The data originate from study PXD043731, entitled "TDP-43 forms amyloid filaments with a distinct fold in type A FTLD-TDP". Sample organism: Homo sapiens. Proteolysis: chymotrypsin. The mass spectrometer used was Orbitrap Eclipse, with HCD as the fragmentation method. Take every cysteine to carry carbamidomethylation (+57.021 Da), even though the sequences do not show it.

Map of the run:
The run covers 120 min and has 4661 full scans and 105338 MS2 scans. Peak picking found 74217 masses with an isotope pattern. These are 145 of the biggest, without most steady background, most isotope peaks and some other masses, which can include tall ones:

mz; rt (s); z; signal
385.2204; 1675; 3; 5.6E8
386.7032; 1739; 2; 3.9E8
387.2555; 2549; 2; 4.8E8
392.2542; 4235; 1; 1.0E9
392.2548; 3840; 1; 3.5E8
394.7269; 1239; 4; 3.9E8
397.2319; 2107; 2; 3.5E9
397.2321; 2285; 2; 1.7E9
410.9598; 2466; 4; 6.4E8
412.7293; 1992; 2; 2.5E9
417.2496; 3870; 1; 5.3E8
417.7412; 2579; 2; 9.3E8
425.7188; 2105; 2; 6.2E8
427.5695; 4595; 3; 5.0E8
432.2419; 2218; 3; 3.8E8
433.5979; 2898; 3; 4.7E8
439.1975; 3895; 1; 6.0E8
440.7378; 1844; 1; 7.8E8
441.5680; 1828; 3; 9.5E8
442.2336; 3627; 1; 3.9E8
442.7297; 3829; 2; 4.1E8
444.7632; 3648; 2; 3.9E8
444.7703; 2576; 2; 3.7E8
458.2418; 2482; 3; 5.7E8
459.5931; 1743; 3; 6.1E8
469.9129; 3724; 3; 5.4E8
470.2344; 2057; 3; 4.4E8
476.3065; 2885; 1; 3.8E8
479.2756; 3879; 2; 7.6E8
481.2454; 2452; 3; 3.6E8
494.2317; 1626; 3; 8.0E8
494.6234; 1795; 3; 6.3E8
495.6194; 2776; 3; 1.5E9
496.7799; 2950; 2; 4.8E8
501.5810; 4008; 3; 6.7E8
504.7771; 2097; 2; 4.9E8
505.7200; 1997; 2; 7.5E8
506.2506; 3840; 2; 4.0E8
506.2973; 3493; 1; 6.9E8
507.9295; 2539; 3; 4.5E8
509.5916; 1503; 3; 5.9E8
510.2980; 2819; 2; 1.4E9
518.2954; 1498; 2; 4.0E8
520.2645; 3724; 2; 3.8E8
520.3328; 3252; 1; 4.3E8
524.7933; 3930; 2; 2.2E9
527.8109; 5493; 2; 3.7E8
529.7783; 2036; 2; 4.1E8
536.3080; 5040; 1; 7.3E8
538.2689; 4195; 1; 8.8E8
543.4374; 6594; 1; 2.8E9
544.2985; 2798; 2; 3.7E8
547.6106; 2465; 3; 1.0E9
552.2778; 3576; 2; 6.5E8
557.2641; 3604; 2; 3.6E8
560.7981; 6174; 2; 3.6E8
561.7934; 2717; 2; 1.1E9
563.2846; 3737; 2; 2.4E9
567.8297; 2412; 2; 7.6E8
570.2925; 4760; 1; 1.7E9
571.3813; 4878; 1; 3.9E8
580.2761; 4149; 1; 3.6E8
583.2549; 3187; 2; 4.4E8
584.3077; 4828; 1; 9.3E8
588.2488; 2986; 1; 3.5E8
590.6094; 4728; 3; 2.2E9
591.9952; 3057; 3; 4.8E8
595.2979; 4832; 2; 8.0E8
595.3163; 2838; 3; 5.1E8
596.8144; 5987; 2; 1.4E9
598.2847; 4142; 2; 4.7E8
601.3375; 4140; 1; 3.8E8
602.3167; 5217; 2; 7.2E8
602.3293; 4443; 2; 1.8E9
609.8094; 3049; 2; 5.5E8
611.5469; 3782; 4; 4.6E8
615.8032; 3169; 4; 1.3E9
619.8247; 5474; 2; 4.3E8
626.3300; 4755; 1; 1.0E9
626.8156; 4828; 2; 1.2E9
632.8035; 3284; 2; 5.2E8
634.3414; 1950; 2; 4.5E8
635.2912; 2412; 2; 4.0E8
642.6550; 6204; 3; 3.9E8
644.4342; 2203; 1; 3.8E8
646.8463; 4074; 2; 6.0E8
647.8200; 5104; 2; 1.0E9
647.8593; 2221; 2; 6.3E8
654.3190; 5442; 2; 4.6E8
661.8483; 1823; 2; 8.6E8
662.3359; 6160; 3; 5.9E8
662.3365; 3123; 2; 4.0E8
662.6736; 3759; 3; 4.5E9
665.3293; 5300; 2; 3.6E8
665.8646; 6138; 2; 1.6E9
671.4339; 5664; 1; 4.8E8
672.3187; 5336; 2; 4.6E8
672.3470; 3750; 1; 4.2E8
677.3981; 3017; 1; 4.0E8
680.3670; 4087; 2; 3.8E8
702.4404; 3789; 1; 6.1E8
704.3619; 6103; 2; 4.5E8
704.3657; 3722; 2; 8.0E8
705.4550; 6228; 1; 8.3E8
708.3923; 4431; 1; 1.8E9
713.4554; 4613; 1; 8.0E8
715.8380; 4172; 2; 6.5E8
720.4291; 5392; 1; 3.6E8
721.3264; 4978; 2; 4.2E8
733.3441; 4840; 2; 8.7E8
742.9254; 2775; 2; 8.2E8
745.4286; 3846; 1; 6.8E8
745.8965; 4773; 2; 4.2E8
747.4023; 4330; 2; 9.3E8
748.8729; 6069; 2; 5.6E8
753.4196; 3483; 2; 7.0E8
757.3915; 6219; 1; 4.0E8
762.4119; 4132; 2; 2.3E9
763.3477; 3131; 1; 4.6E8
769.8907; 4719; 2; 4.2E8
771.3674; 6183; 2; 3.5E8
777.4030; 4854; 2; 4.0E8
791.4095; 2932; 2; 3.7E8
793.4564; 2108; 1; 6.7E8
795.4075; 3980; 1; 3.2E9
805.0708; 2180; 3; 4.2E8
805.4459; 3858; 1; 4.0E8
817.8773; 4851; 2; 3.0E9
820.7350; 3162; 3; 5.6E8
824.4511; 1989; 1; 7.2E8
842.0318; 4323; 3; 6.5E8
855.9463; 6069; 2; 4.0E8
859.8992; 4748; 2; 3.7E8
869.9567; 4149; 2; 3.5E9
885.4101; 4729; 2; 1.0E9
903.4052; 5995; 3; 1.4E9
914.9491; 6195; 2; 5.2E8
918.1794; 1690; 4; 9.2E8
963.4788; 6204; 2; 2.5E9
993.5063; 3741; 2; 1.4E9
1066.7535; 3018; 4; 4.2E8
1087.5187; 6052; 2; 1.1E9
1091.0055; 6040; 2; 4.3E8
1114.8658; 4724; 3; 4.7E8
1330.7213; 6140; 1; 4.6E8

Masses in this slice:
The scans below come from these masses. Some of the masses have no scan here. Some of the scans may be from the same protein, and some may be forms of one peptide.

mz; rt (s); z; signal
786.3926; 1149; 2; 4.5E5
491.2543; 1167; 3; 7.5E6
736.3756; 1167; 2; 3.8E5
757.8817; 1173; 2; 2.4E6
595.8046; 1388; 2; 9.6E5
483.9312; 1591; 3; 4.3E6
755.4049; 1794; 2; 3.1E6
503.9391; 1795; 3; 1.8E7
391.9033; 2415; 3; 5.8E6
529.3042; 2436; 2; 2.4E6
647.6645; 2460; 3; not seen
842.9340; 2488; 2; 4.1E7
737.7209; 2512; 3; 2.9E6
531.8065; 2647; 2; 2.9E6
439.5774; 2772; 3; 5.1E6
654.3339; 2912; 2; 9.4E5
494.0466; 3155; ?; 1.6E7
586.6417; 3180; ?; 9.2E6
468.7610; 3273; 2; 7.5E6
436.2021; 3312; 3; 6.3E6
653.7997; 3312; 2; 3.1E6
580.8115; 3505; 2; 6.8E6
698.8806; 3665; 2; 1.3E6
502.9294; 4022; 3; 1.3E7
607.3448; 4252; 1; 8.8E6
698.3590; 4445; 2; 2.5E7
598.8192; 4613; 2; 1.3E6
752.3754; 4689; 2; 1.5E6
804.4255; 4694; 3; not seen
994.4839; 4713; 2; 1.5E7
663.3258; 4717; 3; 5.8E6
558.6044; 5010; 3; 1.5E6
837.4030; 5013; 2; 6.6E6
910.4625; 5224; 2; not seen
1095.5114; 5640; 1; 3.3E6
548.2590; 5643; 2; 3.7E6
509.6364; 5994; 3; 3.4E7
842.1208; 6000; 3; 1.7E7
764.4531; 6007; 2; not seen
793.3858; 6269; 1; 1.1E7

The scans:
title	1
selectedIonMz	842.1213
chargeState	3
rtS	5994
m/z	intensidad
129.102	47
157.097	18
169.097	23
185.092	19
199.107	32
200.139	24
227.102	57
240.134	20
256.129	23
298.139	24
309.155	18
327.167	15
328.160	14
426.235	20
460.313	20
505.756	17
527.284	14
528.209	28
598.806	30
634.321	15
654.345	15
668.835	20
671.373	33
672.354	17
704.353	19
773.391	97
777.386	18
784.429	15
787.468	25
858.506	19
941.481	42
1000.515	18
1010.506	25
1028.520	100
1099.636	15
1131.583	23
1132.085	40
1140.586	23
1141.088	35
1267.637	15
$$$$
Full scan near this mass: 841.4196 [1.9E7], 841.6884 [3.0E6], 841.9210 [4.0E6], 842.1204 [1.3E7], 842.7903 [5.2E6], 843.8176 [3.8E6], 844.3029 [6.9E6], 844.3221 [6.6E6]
Proposed peptides:
- SVGRQSSAPASPAASAAGLAGQAAKSLL | good, 90%
Protein: Isoform 5 of Calcium/calmodulin-dependent protein kinase type II subunit gamma (CAMK2G, Q13555-5) (or a close relative)
Fragment annotation:
- 129.10: int VG-CO
- 157.10: int VG
- 169.10: b2-H2O
- 185.09: int SP
- 200.14: int AK
- 240.13: int APA
- 256.13: int SAP
- 327.17: int SAPA
- 328.16: int AGQA
- 460.31: y4
- 505.76: b11-H2O^2
- 598.81: b13^2
- 634.32: b14^2
- 668.84: b15-H2O^2
- 704.35: b16-H2O^2
- 773.39: b8
- 777.39: b18^2
- 787.47: y8
- 858.51: y9
- 941.48: b10
- 1000.52: a11
- 1010.51: b11-H2O
- 1028.52: b11
- 1099.64: y12
- 1131.58: b26-H2O^2
- 1132.09: b26-NH3^2
- 1140.59: b26^2
- 1141.09: b26^2 isotope
- 1267.64: b14

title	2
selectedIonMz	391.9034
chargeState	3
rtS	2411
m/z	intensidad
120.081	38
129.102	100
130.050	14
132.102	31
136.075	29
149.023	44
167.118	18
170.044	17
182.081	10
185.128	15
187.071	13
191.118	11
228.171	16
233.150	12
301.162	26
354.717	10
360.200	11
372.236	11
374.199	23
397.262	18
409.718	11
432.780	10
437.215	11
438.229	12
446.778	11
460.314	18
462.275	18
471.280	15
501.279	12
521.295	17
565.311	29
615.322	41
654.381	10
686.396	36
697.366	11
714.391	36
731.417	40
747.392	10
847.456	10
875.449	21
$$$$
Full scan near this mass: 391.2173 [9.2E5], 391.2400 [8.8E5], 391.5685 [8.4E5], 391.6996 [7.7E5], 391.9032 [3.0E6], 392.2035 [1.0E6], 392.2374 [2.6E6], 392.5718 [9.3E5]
Proposed peptides:
- GSRVTNVKVTL | firm, 99%
Protein: Heat shock protein 75 kDa, mitochondrial (TRAP1, Q12931)
Fragment annotation:
- 132.10: y1
- 233.15: y2
- 301.16: b3
- 460.31: y4
- 462.28: b9-H2O^2
- 471.28: b9^2
- 501.28: b5
- 615.32: b6
- 686.40: a7
- 697.37: b7-NH3
- 714.39: b7

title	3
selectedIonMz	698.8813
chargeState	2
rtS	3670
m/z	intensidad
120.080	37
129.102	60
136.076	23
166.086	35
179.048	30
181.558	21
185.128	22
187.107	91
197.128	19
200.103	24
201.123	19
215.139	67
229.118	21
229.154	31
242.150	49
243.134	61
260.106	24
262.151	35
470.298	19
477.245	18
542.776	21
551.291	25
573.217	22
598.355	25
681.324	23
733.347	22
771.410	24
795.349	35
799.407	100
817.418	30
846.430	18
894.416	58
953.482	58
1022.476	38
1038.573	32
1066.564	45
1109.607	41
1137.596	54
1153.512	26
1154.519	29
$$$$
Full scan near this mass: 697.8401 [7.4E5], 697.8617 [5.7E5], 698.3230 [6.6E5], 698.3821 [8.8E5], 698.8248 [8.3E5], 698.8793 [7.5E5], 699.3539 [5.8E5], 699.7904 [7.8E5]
Proposed peptides:
- NQLRASEPGLAQL | good, 90%
Protein: Heat shock protein 75 kDa, mitochondrial (TRAP1, Q12931)
Fragment annotation:
- 242.15: y2-H2O
- 243.13: y2-NH3
- 477.25: b9^2
- 598.36: y6
- 771.41: a7
- 799.41: b7
- 953.48: b9
- 1038.57: a10
- 1066.56: b10
- 1109.61: a11
- 1137.60: b11

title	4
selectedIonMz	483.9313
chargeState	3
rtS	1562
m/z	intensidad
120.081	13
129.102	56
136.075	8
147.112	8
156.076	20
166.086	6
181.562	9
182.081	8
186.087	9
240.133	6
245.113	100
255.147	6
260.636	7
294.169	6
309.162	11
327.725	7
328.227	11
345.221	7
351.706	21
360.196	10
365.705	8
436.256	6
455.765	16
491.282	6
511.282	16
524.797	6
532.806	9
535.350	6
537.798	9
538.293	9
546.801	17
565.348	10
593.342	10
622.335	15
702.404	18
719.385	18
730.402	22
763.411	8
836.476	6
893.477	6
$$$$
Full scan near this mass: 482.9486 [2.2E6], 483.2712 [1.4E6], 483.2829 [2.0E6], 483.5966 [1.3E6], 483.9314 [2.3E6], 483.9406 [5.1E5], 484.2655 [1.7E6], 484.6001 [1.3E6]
Proposed peptides:
- RHKLVSDGQALPE | firm, 99%
Protein: Heat shock protein 75 kDa, mitochondrial (TRAP1, Q12931)
Fragment annotation:
- 245.11: y2
- 294.17: b2
- 511.28: b9^2
- 535.35: b4
- 537.80: b10-H2O^2
- 538.29: b10-NH3^2
- 546.80: b10^2
- 836.48: b7

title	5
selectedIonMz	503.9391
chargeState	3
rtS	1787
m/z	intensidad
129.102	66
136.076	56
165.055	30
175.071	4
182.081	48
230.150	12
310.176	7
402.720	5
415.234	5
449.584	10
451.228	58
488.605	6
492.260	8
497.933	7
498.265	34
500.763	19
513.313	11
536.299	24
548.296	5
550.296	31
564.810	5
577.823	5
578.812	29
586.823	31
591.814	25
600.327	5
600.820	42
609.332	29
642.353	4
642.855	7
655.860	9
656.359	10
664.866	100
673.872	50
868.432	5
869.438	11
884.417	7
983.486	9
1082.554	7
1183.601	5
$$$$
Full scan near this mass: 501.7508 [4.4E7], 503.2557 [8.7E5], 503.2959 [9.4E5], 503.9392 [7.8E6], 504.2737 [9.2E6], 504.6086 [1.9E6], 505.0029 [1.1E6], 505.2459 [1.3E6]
Proposed peptides:
- SSEARVRDVVTKY | firm, 99%
Protein: Heat shock protein 75 kDa, mitochondrial (TRAP1, Q12931)
Fragment annotation:
- 136.08: Imm-Y
- 175.07: b2
- 182.08: y1
- 230.15: int TK
- 310.18: y2
- 451.23: b8^2
- 497.93: p-H2O^3
- 498.27: p-NH3^3
- 500.76: b9^2
- 550.30: b10^2
- 591.81: b11-H2O^2
- 600.82: b11^2
- 655.86: b12-H2O^2
- 656.36: b12-NH3^2
- 664.87: b12^2
- 884.42: b8-NH3
- 983.49: b9-NH3
- 1082.55: b10-NH3
- 1183.60: b11-NH3

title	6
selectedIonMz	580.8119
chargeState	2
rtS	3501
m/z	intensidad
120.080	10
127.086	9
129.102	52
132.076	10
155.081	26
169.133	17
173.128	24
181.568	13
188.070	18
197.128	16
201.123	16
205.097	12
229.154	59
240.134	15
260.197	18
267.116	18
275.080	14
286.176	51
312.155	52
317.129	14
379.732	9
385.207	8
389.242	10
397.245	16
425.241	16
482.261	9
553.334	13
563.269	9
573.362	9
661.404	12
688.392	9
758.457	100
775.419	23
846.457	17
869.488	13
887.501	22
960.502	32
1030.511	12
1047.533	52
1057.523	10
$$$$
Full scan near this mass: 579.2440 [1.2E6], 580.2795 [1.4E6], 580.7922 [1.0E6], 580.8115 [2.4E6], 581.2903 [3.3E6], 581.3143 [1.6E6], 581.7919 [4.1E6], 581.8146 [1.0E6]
Proposed peptides:
- ISNASDALEKL | firm, 99%
Protein: Heat shock protein 75 kDa, mitochondrial (TRAP1, Q12931)
Fragment annotation:
- 173.13: a2
- 201.12: b2
- 260.20: y2
- 389.24: y3
- 573.36: y5
- 688.39: y6
- 775.42: y7
- 846.46: y8
- 960.50: y9
- 1030.51: y10-NH3
- 1047.53: y10

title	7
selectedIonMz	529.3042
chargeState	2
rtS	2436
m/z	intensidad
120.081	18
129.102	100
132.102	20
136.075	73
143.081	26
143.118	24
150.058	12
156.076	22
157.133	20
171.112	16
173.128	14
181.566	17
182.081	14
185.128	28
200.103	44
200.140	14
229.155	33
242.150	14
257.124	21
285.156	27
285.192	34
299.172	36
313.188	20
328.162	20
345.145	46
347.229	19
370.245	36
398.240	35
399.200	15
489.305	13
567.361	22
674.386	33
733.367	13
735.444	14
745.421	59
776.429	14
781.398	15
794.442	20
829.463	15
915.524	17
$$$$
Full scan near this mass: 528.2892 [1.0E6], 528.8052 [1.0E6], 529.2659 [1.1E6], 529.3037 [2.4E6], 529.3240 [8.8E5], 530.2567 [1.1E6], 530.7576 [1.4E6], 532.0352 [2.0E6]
Proposed peptides:
- AAGLAGQAAKSL | firm, 99%
Protein: Isoform 5 of Calcium/calmodulin-dependent protein kinase type II subunit gamma (CAMK2G, Q13555-5) (or a close relative)
Fragment annotation:
- 132.10: y1
- 143.08: b2
- 200.10: b3
- 242.15: int AGL
- 257.12: int AGQ
- 285.19: a4
- 299.17: int GLAG
- 313.19: b4
- 328.16: int AGQA
- 347.23: y3
- 489.31: y5
- 674.39: y7
- 745.42: y8
- 915.52: y10

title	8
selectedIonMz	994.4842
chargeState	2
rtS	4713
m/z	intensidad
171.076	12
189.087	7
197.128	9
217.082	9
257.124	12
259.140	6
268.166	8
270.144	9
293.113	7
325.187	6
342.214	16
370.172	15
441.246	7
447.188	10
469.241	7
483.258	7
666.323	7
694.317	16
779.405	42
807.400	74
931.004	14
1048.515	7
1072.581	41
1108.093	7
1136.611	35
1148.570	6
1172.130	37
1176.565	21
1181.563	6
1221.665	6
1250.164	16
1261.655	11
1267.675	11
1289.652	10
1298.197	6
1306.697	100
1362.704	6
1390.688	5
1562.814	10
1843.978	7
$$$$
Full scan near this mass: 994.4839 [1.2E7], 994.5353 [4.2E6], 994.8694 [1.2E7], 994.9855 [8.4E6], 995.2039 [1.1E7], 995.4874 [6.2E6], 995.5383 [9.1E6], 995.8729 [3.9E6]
Proposed peptides:
- RYESSALPSGQLTSLSEY | good, 90%
Protein: Heat shock protein 75 kDa, mitochondrial (TRAP1, Q12931)
Fragment annotation:
- 293.11: y2-H2O
- 370.17: int PSGQ
- 483.26: int PSGQL
- 666.32: a6
- 694.32: b6
- 779.41: a7
- 807.40: b7
- 1048.52: b10
- 1148.57: a11
- 1176.57: b11
- 1181.56: y11
- 1261.66: a12
- 1289.65: b12
- 1362.70: a13
- 1390.69: b13

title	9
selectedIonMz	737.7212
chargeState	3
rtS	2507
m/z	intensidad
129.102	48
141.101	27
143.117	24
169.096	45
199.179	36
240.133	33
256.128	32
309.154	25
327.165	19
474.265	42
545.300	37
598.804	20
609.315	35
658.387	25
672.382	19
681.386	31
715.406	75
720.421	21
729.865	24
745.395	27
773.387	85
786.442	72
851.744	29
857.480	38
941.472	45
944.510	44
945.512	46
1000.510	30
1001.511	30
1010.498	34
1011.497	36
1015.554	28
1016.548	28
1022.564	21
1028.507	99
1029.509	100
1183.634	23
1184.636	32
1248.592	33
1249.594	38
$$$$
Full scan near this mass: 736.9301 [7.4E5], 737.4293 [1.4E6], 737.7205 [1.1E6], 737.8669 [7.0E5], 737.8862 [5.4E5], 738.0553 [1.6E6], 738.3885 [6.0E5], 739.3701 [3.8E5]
Compared with scan 1, the neutral mass is about 313.20 Da lighter. Shared peaks include that scan's b8, b10, b11 and b13^2. Moved by the same mass: scan 1's y8 to 474.27 (y5 here), y9 to 545.30 (y6 here), y12 to 786.44 (y9 here).
Proposed peptides:
- SVGRQSSAPASPAASAAGLAGQAAK | good, 90%
Protein: Isoform 5 of Calcium/calmodulin-dependent protein kinase type II subunit gamma (CAMK2G, Q13555-5) (or a close relative)
Fragment annotation:
- 129.10: y1-H2O
- 169.10: b2-H2O
- 240.13: int APA
- 256.13: int SAP
- 327.17: int SAPA
- 474.27: y5
- 545.30: y6
- 598.80: b13^2
- 658.39: y7
- 715.41: y8
- 745.40: a8
- 773.39: b8
- 786.44: y9
- 857.48: y10
- 941.47: b10
- 944.51: y11
- 945.51: y11 isotope
- 1000.51: a11
- 1001.51: a11 isotope
- 1010.50: b11-H2O
- 1011.50: b11-H2O isotope
- 1015.55: y12
- 1028.51: b11
- 1029.51: b11 isotope
- 1183.63: y14
- 1184.64: y14 isotope

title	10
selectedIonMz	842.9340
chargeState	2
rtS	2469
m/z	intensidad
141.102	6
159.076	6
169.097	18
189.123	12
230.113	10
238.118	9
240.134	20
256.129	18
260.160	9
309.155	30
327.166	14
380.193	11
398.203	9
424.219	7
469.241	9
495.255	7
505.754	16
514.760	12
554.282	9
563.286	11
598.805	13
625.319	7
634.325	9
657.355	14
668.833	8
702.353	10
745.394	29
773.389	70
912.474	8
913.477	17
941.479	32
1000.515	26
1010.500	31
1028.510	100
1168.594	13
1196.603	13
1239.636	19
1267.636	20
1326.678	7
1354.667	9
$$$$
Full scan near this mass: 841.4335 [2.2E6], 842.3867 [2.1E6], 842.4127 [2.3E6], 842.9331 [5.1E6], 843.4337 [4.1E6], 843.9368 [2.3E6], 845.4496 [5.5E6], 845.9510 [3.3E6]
Against scan 9, this peptide measures about 526.29 Da lighter. Recurring here: scan 9's b8, b10, b11 and b13^2. Shifted by that mass: that scan's y8 to 189.12 (y2 here), y9 to 260.16 (y3 here), y14 to 657.36 (y8 here).
Proposed peptides:
- SVGRQSSAPASPAASAAGL | firm, 99%
Protein: Isoform 5 of Calcium/calmodulin-dependent protein kinase type II subunit gamma (CAMK2G, Q13555-5) (or a close relative)
Fragment annotation:
- 159.08: int SA
- 169.10: b2-H2O
- 189.12: y2
- 230.11: int AAS
- 238.12: int SAP-H2O
- 240.13: int APA
- 256.13: int SAP
- 260.16: y3
- 327.17: int SAPA
- 398.20: int PAASA
- 424.22: int PASPA
- 469.24: int PAASAA
- 495.26: int PASPAA
- 505.75: b11-H2O^2
- 514.76: b11^2
- 554.28: b12-H2O^2
- 563.29: b12^2
- 598.81: b13^2
- 625.32: b14-H2O^2
- 634.33: b14^2
- 657.36: y8
- 668.83: b15-H2O^2
- 702.35: b7
- 745.39: a8
- 773.39: b8
- 912.47: y11
- 941.48: b10
- 1000.52: a11
- 1010.50: b11-H2O
- 1028.51: b11
- 1196.60: b13
- 1239.64: a14
- 1267.64: b14
- 1326.68: a15
- 1354.67: b15

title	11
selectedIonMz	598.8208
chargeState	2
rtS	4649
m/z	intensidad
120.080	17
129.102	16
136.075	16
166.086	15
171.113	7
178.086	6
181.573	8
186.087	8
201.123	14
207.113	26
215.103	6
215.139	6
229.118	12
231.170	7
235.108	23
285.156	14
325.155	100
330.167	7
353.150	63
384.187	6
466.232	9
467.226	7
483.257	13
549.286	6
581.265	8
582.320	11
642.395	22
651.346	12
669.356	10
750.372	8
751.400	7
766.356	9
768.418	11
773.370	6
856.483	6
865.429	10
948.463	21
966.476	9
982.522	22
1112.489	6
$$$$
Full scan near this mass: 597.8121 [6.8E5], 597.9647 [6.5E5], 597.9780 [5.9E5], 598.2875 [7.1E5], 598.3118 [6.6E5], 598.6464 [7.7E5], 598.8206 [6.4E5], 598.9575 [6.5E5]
Proposed peptides:
- LDTHPAMVTVL | firm, 99%
Protein: Heat shock protein 75 kDa, mitochondrial (TRAP1, Q12931)
Fragment annotation:
- 201.12: a2
- 229.12: b2
- 231.17: y2
- 330.17: b3
- 467.23: b4
- 766.36: b7
- 865.43: b8
- 948.46: b9-H2O
- 966.48: b9

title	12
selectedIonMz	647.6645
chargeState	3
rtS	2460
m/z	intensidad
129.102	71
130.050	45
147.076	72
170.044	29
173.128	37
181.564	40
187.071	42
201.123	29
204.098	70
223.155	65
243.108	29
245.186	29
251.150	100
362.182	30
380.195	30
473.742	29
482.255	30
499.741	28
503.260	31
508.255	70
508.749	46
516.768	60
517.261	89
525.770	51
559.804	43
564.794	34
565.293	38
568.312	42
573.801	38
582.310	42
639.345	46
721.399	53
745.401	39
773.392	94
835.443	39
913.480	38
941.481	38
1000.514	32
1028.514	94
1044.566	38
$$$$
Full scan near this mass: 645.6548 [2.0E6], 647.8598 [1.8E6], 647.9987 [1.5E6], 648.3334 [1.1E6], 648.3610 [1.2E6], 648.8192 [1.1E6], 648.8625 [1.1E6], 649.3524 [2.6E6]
Against scan 10, this peptide measures about 256.12 Da heavier. The peaks in common include scan 10's b8, b10 and b11. Shifted by that mass: that scan's y8 to 913.48 (y11 here).
Proposed peptides:
- SVGRQSSAPASPAASAAGLAGQ | tentative, 60%
Protein: Isoform 5 of Calcium/calmodulin-dependent protein kinase type II subunit gamma (CAMK2G, Q13555-5) (or a close relative), if the peptide is right
Fragment annotation:
- 130.05: y1-NH3
- 147.08: y1
- 187.07: y2-NH3
- 204.10: y2
- 745.40: a8
- 773.39: b8
- 913.48: y11
- 941.48: b10
- 1000.51: y12
- 1028.51: b11

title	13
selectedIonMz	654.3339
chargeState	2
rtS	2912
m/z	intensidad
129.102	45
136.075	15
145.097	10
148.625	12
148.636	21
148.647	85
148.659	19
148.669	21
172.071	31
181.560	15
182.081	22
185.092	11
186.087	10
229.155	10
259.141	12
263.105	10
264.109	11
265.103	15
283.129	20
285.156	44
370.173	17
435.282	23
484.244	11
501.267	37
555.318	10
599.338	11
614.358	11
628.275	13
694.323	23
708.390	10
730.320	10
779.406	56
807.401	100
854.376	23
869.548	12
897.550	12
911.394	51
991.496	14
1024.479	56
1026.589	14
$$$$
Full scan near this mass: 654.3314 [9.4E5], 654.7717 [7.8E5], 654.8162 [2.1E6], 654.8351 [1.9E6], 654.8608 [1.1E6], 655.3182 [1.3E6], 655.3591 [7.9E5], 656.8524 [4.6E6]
Against scan 8, this peptide measures about 680.30 Da lighter. Shared peaks include scan 8's b6 and b7. Shifted by that mass: scan 8's y11 to 501.27 (y5 here).
Proposed peptides:
- RYESSALPSGQL | good, 90%
Protein: Heat shock protein 75 kDa, mitochondrial (TRAP1, Q12931)
Fragment annotation:
- 136.08: Imm-Y
- 484.24: y5-NH3
- 501.27: y5
- 614.36: y6
- 694.32: b6
- 807.40: b7
- 991.50: b9

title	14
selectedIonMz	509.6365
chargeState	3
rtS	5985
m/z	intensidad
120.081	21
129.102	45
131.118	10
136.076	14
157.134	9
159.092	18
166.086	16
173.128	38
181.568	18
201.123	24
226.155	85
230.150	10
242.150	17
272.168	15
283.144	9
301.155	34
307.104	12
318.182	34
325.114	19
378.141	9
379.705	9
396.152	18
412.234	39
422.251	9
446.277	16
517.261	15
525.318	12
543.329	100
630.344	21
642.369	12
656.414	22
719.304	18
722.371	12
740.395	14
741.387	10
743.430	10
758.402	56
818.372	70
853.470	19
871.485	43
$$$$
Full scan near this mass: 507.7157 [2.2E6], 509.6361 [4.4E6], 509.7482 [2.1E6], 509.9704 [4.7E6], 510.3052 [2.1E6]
Proposed peptides:
- IQTKATDILPKWL | firm, 99%
Protein: Heat shock protein 75 kDa, mitochondrial (TRAP1, Q12931)
Fragment annotation:
- 159.09: Imm-W
- 242.15: b2
- 272.17: y4^2
- 318.18: y2
- 379.71: b7^2
- 412.23: int PKW
- 446.28: y3
- 525.32: y4-H2O
- 543.33: y4
- 656.41: y5
- 740.40: b7-H2O
- 758.40: b7
- 853.47: b8-H2O
- 871.49: b8

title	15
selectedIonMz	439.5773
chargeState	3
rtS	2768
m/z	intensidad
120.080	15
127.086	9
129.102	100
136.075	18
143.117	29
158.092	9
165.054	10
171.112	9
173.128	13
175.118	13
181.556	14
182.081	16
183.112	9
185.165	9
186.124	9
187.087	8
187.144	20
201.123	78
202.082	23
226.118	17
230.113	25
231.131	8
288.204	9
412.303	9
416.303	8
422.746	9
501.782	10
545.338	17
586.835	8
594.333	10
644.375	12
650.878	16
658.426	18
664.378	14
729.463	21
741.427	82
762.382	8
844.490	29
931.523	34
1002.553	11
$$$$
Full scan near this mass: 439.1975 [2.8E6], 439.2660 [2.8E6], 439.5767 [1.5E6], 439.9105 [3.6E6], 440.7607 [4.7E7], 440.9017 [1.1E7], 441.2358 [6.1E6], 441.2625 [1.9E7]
Relative to scan 6, the neutral mass is about 156.10 Da heavier. Recurring here: that scan's b2. Shifted by that mass: scan 6's y2 to 416.30 (y3 here), y3 to 545.34 (y4 here), y5 to 729.46 (y6 here), y6 to 844.49 (y7 here), y7 to 931.52 (y8 here).
Proposed peptides:
- ISNASDALEKLR | firm, 99%
Protein: Heat shock protein 75 kDa, mitochondrial (TRAP1, Q12931)
Fragment annotation:
- 158.09: y1-NH3
- 173.13: a2
- 175.12: y1
- 183.11: b2-H2O
- 201.12: b2
- 288.20: y2
- 416.30: y3
- 422.75: y7^2
- 501.78: y9^2
- 545.34: y4
- 658.43: y5
- 729.46: y6
- 844.49: y7
- 931.52: y8
- 1002.55: y9

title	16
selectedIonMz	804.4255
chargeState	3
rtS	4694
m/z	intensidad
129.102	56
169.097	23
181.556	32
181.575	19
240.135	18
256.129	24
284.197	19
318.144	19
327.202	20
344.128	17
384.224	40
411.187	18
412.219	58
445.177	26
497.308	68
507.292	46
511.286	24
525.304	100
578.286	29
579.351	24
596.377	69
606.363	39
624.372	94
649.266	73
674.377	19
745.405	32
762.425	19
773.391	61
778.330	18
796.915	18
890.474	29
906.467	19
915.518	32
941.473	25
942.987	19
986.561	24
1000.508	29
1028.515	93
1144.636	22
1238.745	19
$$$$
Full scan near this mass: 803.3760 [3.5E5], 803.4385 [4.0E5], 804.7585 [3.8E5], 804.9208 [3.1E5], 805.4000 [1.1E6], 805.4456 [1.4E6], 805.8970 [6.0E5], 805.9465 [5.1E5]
Compared with scan 1, this peptide measures about 113.09 Da lighter. The peaks in common include that scan's b8, b10 and b11. Moved by the same mass: scan 1's y8 to 674.38 (y7 here), y12 to 986.56 (y11 here).
Proposed peptides:
- SVGRQSSAPASPAASAAGLAGQAAKSL | good, 90%
Protein: Isoform 5 of Calcium/calmodulin-dependent protein kinase type II subunit gamma (CAMK2G, Q13555-5) (or a close relative)
Fragment annotation:
- 169.10: b2-H2O
- 240.14: int APA
- 256.13: int SAP
- 674.38: y7
- 762.43: y18-H2O^2
- 773.39: b8
- 890.47: y21-NH3^2
- 915.52: y10
- 941.47: b10
- 986.56: y11
- 1000.51: a11
- 1028.52: b11
- 1144.64: y13

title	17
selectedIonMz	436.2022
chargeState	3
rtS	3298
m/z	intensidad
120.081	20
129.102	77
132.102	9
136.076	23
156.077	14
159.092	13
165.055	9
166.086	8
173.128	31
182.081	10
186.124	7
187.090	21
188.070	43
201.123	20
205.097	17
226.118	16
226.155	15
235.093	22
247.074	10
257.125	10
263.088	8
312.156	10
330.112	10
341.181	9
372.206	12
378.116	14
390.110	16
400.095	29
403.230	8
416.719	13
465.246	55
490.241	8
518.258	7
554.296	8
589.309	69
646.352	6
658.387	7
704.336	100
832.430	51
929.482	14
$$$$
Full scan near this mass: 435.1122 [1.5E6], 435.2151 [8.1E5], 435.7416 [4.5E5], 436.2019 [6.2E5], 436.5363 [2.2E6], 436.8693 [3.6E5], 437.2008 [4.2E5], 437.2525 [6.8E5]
Proposed peptides:
- MMDPKDVREW | firm, 99%
Protein: Heat shock protein 75 kDa, mitochondrial (TRAP1, Q12931)
Fragment annotation:
- 159.09: Imm-W
- 205.10: y1
- 226.16: int PK
- 235.09: a2
- 247.07: int MD
- 263.09: b2
- 341.18: int DPK
- 378.12: b3
- 416.72: y6^2
- 465.25: y7^2
- 490.24: y3
- 589.31: y4
- 704.34: y5
- 832.43: y6
- 929.48: y7

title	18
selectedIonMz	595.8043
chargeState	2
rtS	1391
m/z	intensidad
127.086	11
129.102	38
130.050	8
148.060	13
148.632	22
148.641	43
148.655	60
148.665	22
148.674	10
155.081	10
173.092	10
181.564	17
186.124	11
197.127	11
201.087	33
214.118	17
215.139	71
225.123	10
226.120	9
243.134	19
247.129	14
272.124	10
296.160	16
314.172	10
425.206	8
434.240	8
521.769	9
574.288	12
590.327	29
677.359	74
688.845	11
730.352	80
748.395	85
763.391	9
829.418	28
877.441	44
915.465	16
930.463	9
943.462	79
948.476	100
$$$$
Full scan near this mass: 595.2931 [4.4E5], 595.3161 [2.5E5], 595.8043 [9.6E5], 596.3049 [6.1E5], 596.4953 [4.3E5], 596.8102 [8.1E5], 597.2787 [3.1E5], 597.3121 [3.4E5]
Proposed peptides:
- EIAEASGVRTGT | firm, 99%
Protein: Heat shock protein 75 kDa, mitochondrial (TRAP1, Q12931)
Fragment annotation:
- 173.09: int AE-CO
- 201.09: int AE
- 215.14: a2
- 225.12: b2-H2O
- 243.13: b2
- 272.12: int AEA
- 296.16: b3-H2O
- 314.17: b3
- 425.21: b4-H2O
- 434.24: y4
- 590.33: y6
- 677.36: y7
- 748.40: y8
- 877.44: y9
- 930.46: y10-H2O
- 948.48: y10

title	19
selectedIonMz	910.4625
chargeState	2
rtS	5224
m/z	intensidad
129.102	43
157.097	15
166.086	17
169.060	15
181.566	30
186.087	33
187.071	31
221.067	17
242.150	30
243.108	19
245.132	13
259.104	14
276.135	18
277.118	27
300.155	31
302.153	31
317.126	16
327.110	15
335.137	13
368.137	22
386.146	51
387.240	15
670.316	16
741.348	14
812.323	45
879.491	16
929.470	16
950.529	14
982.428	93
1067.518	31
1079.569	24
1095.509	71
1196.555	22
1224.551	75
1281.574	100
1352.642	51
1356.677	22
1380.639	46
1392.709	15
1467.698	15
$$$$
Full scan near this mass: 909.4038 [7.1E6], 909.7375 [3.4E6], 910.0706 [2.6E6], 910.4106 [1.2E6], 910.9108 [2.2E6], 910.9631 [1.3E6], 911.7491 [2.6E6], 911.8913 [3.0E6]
Proposed peptides:
- DALQNQAEASSKIIGQF | firm, 99%
Protein: Heat shock protein 75 kDa, mitochondrial (TRAP1, Q12931)
Fragment annotation:
- 166.09: y1
- 169.06: b2-H2O
- 187.07: b2
- 276.14: y2-H2O
- 277.12: y2-NH3
- 300.16: b3
- 670.32: b6
- 741.35: b7
- 879.49: y8
- 950.53: y9
- 1079.57: y10
- 1356.68: b13
- 1392.71: y13

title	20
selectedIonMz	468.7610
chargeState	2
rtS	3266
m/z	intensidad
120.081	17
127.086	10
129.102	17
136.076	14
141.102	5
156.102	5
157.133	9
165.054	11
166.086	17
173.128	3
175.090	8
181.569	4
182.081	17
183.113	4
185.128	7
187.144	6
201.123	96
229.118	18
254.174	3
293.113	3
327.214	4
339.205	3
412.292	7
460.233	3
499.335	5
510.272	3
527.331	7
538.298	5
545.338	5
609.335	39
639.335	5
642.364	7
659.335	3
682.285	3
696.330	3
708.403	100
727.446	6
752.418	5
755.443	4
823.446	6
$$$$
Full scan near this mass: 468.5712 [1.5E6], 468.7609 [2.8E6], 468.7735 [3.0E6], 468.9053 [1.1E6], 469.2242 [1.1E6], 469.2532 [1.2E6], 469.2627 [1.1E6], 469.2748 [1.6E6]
Proposed peptides:
- DIVARSLY | firm, 99%
Protein: Heat shock protein 75 kDa, mitochondrial (TRAP1, Q12931)
Fragment annotation:
- 136.08: Imm-Y
- 182.08: y1
- 201.12: a2
- 229.12: b2
- 327.21: int VAR
- 538.30: y4
- 609.34: y5
- 708.40: y6
- 727.45: a7
- 755.44: b7

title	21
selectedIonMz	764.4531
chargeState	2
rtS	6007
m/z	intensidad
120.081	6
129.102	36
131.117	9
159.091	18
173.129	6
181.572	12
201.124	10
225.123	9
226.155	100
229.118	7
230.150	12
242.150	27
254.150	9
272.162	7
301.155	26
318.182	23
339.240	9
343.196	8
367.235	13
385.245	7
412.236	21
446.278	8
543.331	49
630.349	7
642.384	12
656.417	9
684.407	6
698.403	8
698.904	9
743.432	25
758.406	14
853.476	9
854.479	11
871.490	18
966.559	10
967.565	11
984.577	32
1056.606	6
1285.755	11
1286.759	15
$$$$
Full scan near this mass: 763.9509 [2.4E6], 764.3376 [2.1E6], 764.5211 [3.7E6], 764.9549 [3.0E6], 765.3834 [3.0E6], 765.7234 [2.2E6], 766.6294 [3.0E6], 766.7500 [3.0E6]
Proposed peptides:
- IQTKATDILPKWL at M+1 | firm, 99%
Protein: Heat shock protein 75 kDa, mitochondrial (TRAP1, Q12931)
Fragment annotation:
- 159.09: Imm-W
- 201.12: int DI-CO
- 225.12: b2-NH3
- 226.16: int PK
- 229.12: int DI
- 230.15: int TK
- 242.15: b2
- 318.18: y2
- 339.24: int LPK
- 343.20: b3
- 412.24: int PKW
- 446.28: y3
- 543.33: y4
- 656.42: y5
- 698.40: b12^2
- 698.90: y12-NH3^2
- 758.41: b7
- 853.48: b8-H2O
- 854.48: b8-H2O isotope
- 871.49: b8
- 966.56: b9-H2O
- 967.57: b9-H2O isotope
- 984.58: b9
- 1056.61: y9
- 1285.76: y11
- 1286.76: y11 isotope

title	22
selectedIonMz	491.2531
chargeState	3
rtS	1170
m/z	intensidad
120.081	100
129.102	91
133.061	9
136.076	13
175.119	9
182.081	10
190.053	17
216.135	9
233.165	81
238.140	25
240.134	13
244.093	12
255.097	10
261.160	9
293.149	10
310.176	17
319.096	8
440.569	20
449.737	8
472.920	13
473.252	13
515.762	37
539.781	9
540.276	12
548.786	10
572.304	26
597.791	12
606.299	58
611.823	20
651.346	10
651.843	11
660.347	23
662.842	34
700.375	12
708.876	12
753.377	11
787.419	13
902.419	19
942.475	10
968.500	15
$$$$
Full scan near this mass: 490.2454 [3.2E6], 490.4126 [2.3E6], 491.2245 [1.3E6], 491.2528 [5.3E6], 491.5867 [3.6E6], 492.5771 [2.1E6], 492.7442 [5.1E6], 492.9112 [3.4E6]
Proposed peptides:
- FIDQSKKDAEKY | firm, 99%
Protein: Heat shock protein 75 kDa, mitochondrial (TRAP1, Q12931)
Fragment annotation:
- 120.08: Imm-F
- 136.08: Imm-Y
- 182.08: y1
- 216.14: int SK
- 233.17: a2
- 244.09: int DQ
- 261.16: b2
- 293.15: y2-NH3
- 310.18: y2
- 539.78: y9-H2O^2
- 540.28: y9-NH3^2
- 548.79: y9^2
- 597.79: y10-NH3^2
- 606.30: y10^2
- 662.84: y11^2
- 753.38: y6
- 968.50: y8

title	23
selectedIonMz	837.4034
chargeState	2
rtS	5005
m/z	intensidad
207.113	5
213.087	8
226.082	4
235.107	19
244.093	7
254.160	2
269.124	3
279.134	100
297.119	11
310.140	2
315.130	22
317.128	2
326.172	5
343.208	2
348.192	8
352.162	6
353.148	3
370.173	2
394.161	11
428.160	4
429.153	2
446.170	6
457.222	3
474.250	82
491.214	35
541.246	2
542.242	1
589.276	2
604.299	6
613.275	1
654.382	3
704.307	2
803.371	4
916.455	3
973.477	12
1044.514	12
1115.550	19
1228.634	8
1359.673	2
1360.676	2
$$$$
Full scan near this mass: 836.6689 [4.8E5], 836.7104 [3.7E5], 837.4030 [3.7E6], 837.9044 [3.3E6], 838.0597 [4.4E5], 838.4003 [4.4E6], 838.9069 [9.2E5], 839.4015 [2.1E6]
Proposed peptides:
- ENAMIAAGLVDDPRAM | firm, 99%
Protein: Heat shock protein 75 kDa, mitochondrial (TRAP1, Q12931)
Fragment annotation:
- 213.09: int DP
- 226.08: b2-H2O
- 244.09: b2
- 254.16: int PR
- 297.12: b3-H2O
- 315.13: b3
- 317.13: int NAM
- 428.16: b4-H2O
- 446.17: b4
- 457.22: y4-NH3
- 474.25: y4
- 541.25: b5-H2O
- 589.28: y5
- 704.31: y6
- 803.37: y7
- 916.46: y8
- 973.48: y9
- 1044.51: y10
- 1115.55: y11
- 1228.63: y12
- 1359.67: y13
- 1360.68: y13 isotope

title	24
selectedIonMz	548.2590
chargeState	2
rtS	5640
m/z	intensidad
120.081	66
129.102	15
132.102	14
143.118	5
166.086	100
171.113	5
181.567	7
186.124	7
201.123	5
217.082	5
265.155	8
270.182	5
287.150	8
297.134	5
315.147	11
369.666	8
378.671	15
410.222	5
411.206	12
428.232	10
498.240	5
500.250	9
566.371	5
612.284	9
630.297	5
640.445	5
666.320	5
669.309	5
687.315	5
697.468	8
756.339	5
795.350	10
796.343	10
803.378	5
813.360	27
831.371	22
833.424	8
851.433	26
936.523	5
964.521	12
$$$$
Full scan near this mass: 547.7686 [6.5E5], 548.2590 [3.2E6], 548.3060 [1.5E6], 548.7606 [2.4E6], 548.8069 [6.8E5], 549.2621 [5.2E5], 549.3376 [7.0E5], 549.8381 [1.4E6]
Proposed peptides:
- QWLSDGSGVF | firm, 99%
Protein: Heat shock protein 75 kDa, mitochondrial (TRAP1, Q12931)
Fragment annotation:
- 120.08: Imm-F
- 166.09: y1
- 201.12: int LS
- 265.16: y2
- 287.15: a2
- 297.13: b2-H2O
- 315.15: b2
- 410.22: b3-H2O
- 411.21: b3-NH3
- 428.23: b3
- 498.24: b4-NH3
- 612.28: b5-H2O
- 630.30: b5
- 669.31: b6-H2O
- 687.32: b6
- 756.34: b7-H2O
- 803.38: a8
- 813.36: b8-H2O
- 831.37: b8

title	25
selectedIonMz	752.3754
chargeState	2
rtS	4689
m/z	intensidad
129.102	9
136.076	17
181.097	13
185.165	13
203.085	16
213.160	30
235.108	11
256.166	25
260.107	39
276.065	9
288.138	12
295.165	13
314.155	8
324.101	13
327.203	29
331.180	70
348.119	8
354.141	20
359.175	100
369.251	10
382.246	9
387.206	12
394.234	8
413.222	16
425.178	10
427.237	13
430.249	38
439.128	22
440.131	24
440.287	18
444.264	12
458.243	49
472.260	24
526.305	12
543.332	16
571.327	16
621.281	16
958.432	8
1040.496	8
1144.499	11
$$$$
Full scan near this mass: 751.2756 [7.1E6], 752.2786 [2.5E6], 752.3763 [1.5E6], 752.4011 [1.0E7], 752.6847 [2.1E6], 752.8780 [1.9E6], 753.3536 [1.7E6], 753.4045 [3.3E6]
Compared with scan 19, the neutral mass is about 316.17 Da lighter. Moved by the same mass: scan 19's b6 to 354.14 (b3 here), b7 to 425.18 (b4 here), b13 to 1040.50 (b10 here).
Proposed peptides:
- [Gln->pyro-Glu]-QNQAEASSKIIGQF | tentative, 60%
Protein: Heat shock protein 75 kDa, mitochondrial (TRAP1, Q12931), if the peptide is right
Fragment annotation:
- 354.14: b3
- 425.18: b4
- 1040.50: b10

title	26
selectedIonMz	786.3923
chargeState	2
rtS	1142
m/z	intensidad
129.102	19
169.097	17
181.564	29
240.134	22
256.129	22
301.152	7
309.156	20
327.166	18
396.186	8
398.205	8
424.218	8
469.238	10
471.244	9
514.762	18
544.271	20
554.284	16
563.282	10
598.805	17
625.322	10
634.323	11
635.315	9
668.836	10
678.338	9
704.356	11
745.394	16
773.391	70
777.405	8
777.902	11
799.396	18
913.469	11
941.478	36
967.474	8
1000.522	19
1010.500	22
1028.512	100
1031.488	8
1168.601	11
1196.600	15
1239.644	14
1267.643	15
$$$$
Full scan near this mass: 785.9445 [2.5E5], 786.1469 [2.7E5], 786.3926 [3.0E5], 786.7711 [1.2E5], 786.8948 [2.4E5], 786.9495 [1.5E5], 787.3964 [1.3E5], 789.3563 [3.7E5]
Compared with scan 10, the neutral mass is about 113.08 Da lighter. Shared peaks include scan 10's b10, b11, b11^2, b12^2, b13, b13^2, b14 and b14^2. Moved by the same mass: scan 10's y8 to 544.27 (y7 here), y11 to 799.40 (y10 here).
Proposed peptides:
- SVGRQSSAPASPAASAAG | good, 90%
Protein: Isoform 5 of Calcium/calmodulin-dependent protein kinase type II subunit gamma (CAMK2G, Q13555-5) (or a close relative)
Fragment annotation:
- 169.10: b2-H2O
- 240.13: int APA
- 256.13: int SAP
- 301.15: int AASA
- 327.17: int SAPA
- 398.21: int PAASA
- 424.22: int PASPA
- 469.24: int PAASAA
- 471.24: b10^2
- 514.76: b11^2
- 544.27: y7
- 554.28: b12-H2O^2
- 563.28: b12^2
- 598.81: b13^2
- 625.32: b14-H2O^2
- 634.32: b14^2
- 668.84: b15-H2O^2
- 704.36: b16-H2O^2
- 745.39: a8
- 773.39: b8
- 799.40: y10
- 941.48: b10
- 1000.52: a11
- 1010.50: b11-H2O
- 1028.51: b11
- 1168.60: a13
- 1196.60: b13
- 1239.64: a14
- 1267.64: b14

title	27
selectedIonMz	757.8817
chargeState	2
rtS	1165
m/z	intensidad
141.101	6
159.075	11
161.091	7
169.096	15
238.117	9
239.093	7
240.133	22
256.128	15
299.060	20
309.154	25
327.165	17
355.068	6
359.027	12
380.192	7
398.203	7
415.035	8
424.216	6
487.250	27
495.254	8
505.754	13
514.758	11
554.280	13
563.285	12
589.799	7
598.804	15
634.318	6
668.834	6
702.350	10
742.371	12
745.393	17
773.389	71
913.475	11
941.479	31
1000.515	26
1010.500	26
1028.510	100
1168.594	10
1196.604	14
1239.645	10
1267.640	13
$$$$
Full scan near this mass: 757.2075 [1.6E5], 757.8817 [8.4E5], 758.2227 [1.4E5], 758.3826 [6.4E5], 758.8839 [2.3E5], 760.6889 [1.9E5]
Against scan 26, the neutral mass is about 57.02 Da lighter. The peaks in common include that scan's b10, b11, b11^2, b12^2, b13, b13^2, b14 and b14^2. Moved by the same mass: that scan's y7 to 487.25 (y6 here), y10 to 742.37 (y9 here).
Proposed peptides:
- SVGRQSSAPASPAASAA | firm, 99%
Protein: Isoform 5 of Calcium/calmodulin-dependent protein kinase type II subunit gamma (CAMK2G, Q13555-5) (or a close relative)
Fragment annotation:
- 159.08: int SA
- 161.09: y2
- 169.10: b2-H2O
- 238.12: int SAP-H2O
- 240.13: int APA
- 256.13: int SAP
- 327.17: int SAPA
- 398.20: int PAASA
- 424.22: int PASPA
- 487.25: y6
- 495.25: int PASPAA
- 505.75: b11-H2O^2
- 514.76: b11^2
- 554.28: b12-H2O^2
- 563.29: b12^2
- 589.80: b13-H2O^2
- 598.80: b13^2
- 634.32: b14^2
- 668.83: b15-H2O^2
- 702.35: b7
- 742.37: y9
- 745.39: a8
- 773.39: b8
- 941.48: b10
- 1000.52: a11
- 1010.50: b11-H2O
- 1028.51: b11
- 1196.60: b13
- 1239.65: a14
- 1267.64: b14

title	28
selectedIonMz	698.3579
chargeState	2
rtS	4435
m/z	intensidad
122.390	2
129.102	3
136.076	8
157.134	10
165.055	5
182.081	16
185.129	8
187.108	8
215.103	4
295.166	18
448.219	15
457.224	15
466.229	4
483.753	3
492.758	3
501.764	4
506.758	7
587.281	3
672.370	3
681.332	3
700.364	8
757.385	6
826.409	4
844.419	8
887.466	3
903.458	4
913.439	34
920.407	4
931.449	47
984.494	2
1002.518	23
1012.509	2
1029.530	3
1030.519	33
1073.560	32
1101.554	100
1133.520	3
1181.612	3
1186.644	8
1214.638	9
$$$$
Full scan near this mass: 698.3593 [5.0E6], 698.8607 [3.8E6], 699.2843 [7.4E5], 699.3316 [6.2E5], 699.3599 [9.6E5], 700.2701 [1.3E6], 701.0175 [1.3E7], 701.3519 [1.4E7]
Proposed peptides:
- DVSRELGSSVALY | firm, 99%
Protein: Heat shock protein 75 kDa, mitochondrial (TRAP1, Q12931)
Fragment annotation:
- 136.08: Imm-Y
- 157.13: int AL-CO
- 182.08: y1
- 185.13: int AL
- 187.11: a2
- 215.10: b2
- 295.17: y2
- 457.22: b9-H2O^2
- 466.23: b9^2
- 506.76: b10-H2O^2
- 587.28: b5
- 672.37: a6
- 700.36: b6
- 757.39: b7
- 826.41: b8-H2O
- 844.42: b8
- 903.46: a9
- 913.44: b9-H2O
- 931.45: b9
- 1002.52: a10
- 1012.51: b10-H2O
- 1030.52: b10
- 1073.56: a11
- 1101.55: b11
- 1181.61: y11
- 1186.64: a12
- 1214.64: b12

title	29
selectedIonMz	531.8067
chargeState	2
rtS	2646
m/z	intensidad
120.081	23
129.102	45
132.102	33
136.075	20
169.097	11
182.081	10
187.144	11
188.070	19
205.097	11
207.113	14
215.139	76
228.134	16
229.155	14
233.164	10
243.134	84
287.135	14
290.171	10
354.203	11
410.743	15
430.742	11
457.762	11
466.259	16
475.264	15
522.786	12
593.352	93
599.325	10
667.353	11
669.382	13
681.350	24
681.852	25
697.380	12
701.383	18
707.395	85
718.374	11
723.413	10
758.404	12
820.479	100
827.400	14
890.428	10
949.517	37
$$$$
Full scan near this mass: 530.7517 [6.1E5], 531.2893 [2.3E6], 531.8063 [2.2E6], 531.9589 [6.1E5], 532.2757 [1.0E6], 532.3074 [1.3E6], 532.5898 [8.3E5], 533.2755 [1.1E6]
Proposed peptides:
- LEINPRHAL | firm, 99%
Protein: Heat shock protein 75 kDa, mitochondrial (TRAP1, Q12931)
Fragment annotation:
- 132.10: y1
- 215.14: a2
- 228.13: int IN
- 243.13: b2
- 354.20: y6^2
- 410.74: y7^2
- 430.74: b7^2
- 466.26: b8^2
- 475.26: y8^2
- 593.35: y5
- 707.40: y6
- 723.41: b6
- 820.48: y7
- 949.52: y8

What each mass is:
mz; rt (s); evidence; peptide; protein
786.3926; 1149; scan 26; SVGRQSSAPASPAASAAG; CAMK2G (or a close relative)
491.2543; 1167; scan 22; FIDQSKKDAEKY; TRAP1
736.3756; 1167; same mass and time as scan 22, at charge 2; FIDQSKKDAEKY; TRAP1
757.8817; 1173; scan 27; SVGRQSSAPASPAASAA; CAMK2G (or a close relative)
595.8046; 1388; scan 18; EIAEASGVRTGT; TRAP1
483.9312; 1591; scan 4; RHKLVSDGQALPE; TRAP1
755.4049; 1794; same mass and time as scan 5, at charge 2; SSEARVRDVVTKY; TRAP1
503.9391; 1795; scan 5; SSEARVRDVVTKY; TRAP1
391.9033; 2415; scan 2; GSRVTNVKVTL; TRAP1
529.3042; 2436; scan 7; AAGLAGQAAKSL; CAMK2G (or a close relative)
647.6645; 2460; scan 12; SVGRQSSAPASPAASAAGLAGQ (uncertain); CAMK2G (or a close relative), if the peptide is right
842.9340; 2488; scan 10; SVGRQSSAPASPAASAAGL; CAMK2G (or a close relative)
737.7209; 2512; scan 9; SVGRQSSAPASPAASAAGLAGQAAK; CAMK2G (or a close relative)
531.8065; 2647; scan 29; LEINPRHAL; TRAP1
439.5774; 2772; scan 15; ISNASDALEKLR; TRAP1
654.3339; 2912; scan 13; RYESSALPSGQL; TRAP1
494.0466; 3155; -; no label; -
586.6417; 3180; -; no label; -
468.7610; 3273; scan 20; DIVARSLY; TRAP1
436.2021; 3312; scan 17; MMDPKDVREW; TRAP1
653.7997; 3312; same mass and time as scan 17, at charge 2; MMDPKDVREW; TRAP1
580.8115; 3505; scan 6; ISNASDALEKL; TRAP1
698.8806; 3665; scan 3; NQLRASEPGLAQL; TRAP1
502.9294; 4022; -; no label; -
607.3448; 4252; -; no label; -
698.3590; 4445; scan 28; DVSRELGSSVALY; TRAP1
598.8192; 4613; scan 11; LDTHPAMVTVL; TRAP1
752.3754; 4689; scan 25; [Gln->pyro-Glu]-QNQAEASSKIIGQF (uncertain); TRAP1, if the peptide is right
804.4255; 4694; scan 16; SVGRQSSAPASPAASAAGLAGQAAKSL; CAMK2G (or a close relative)
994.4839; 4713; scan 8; RYESSALPSGQLTSLSEY; TRAP1
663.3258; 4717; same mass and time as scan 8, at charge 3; RYESSALPSGQLTSLSEY; TRAP1
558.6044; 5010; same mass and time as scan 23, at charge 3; ENAMIAAGLVDDPRAM; TRAP1
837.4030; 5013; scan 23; ENAMIAAGLVDDPRAM; TRAP1
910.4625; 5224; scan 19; DALQNQAEASSKIIGQF; TRAP1
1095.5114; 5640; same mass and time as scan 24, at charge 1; QWLSDGSGVF; TRAP1
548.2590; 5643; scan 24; QWLSDGSGVF; TRAP1
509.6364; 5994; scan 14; IQTKATDILPKWL; TRAP1
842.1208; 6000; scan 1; SVGRQSSAPASPAASAAGLAGQAAKSLL; CAMK2G (or a close relative)
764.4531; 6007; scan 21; IQTKATDILPKWL at M+1; TRAP1
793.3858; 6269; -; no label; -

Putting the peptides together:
- Scans 1, 7, 9, 10, 16, 26 and 27: 7 peptides of Isoform 5 of Calcium/calmodulin-dependent protein kinase type II subunit gamma (CAMK2G, Q13555-5). These scans cover residues 315-342 of its 527 residues. Each could also come from a close relative. Scan 12 may belong here too.
- Scans 2, 3, 4, 5, 6, 8, 11, 13, 14, 15, 17, 18, 19, 20, 21, 22, 23, 24, 28 and 29: 19 peptides of Heat shock protein 75 kDa, mitochondrial (TRAP1, Q12931). These scans cover residues 99-106, 117-140, 185-201, 230-251, 265-277, 300-309, 354-366, 372-384, 426-437, 469-486, 591-601, 603-613, 642-650, 655-667 and 674-689 of its 704 residues. Scan 25 may belong here too.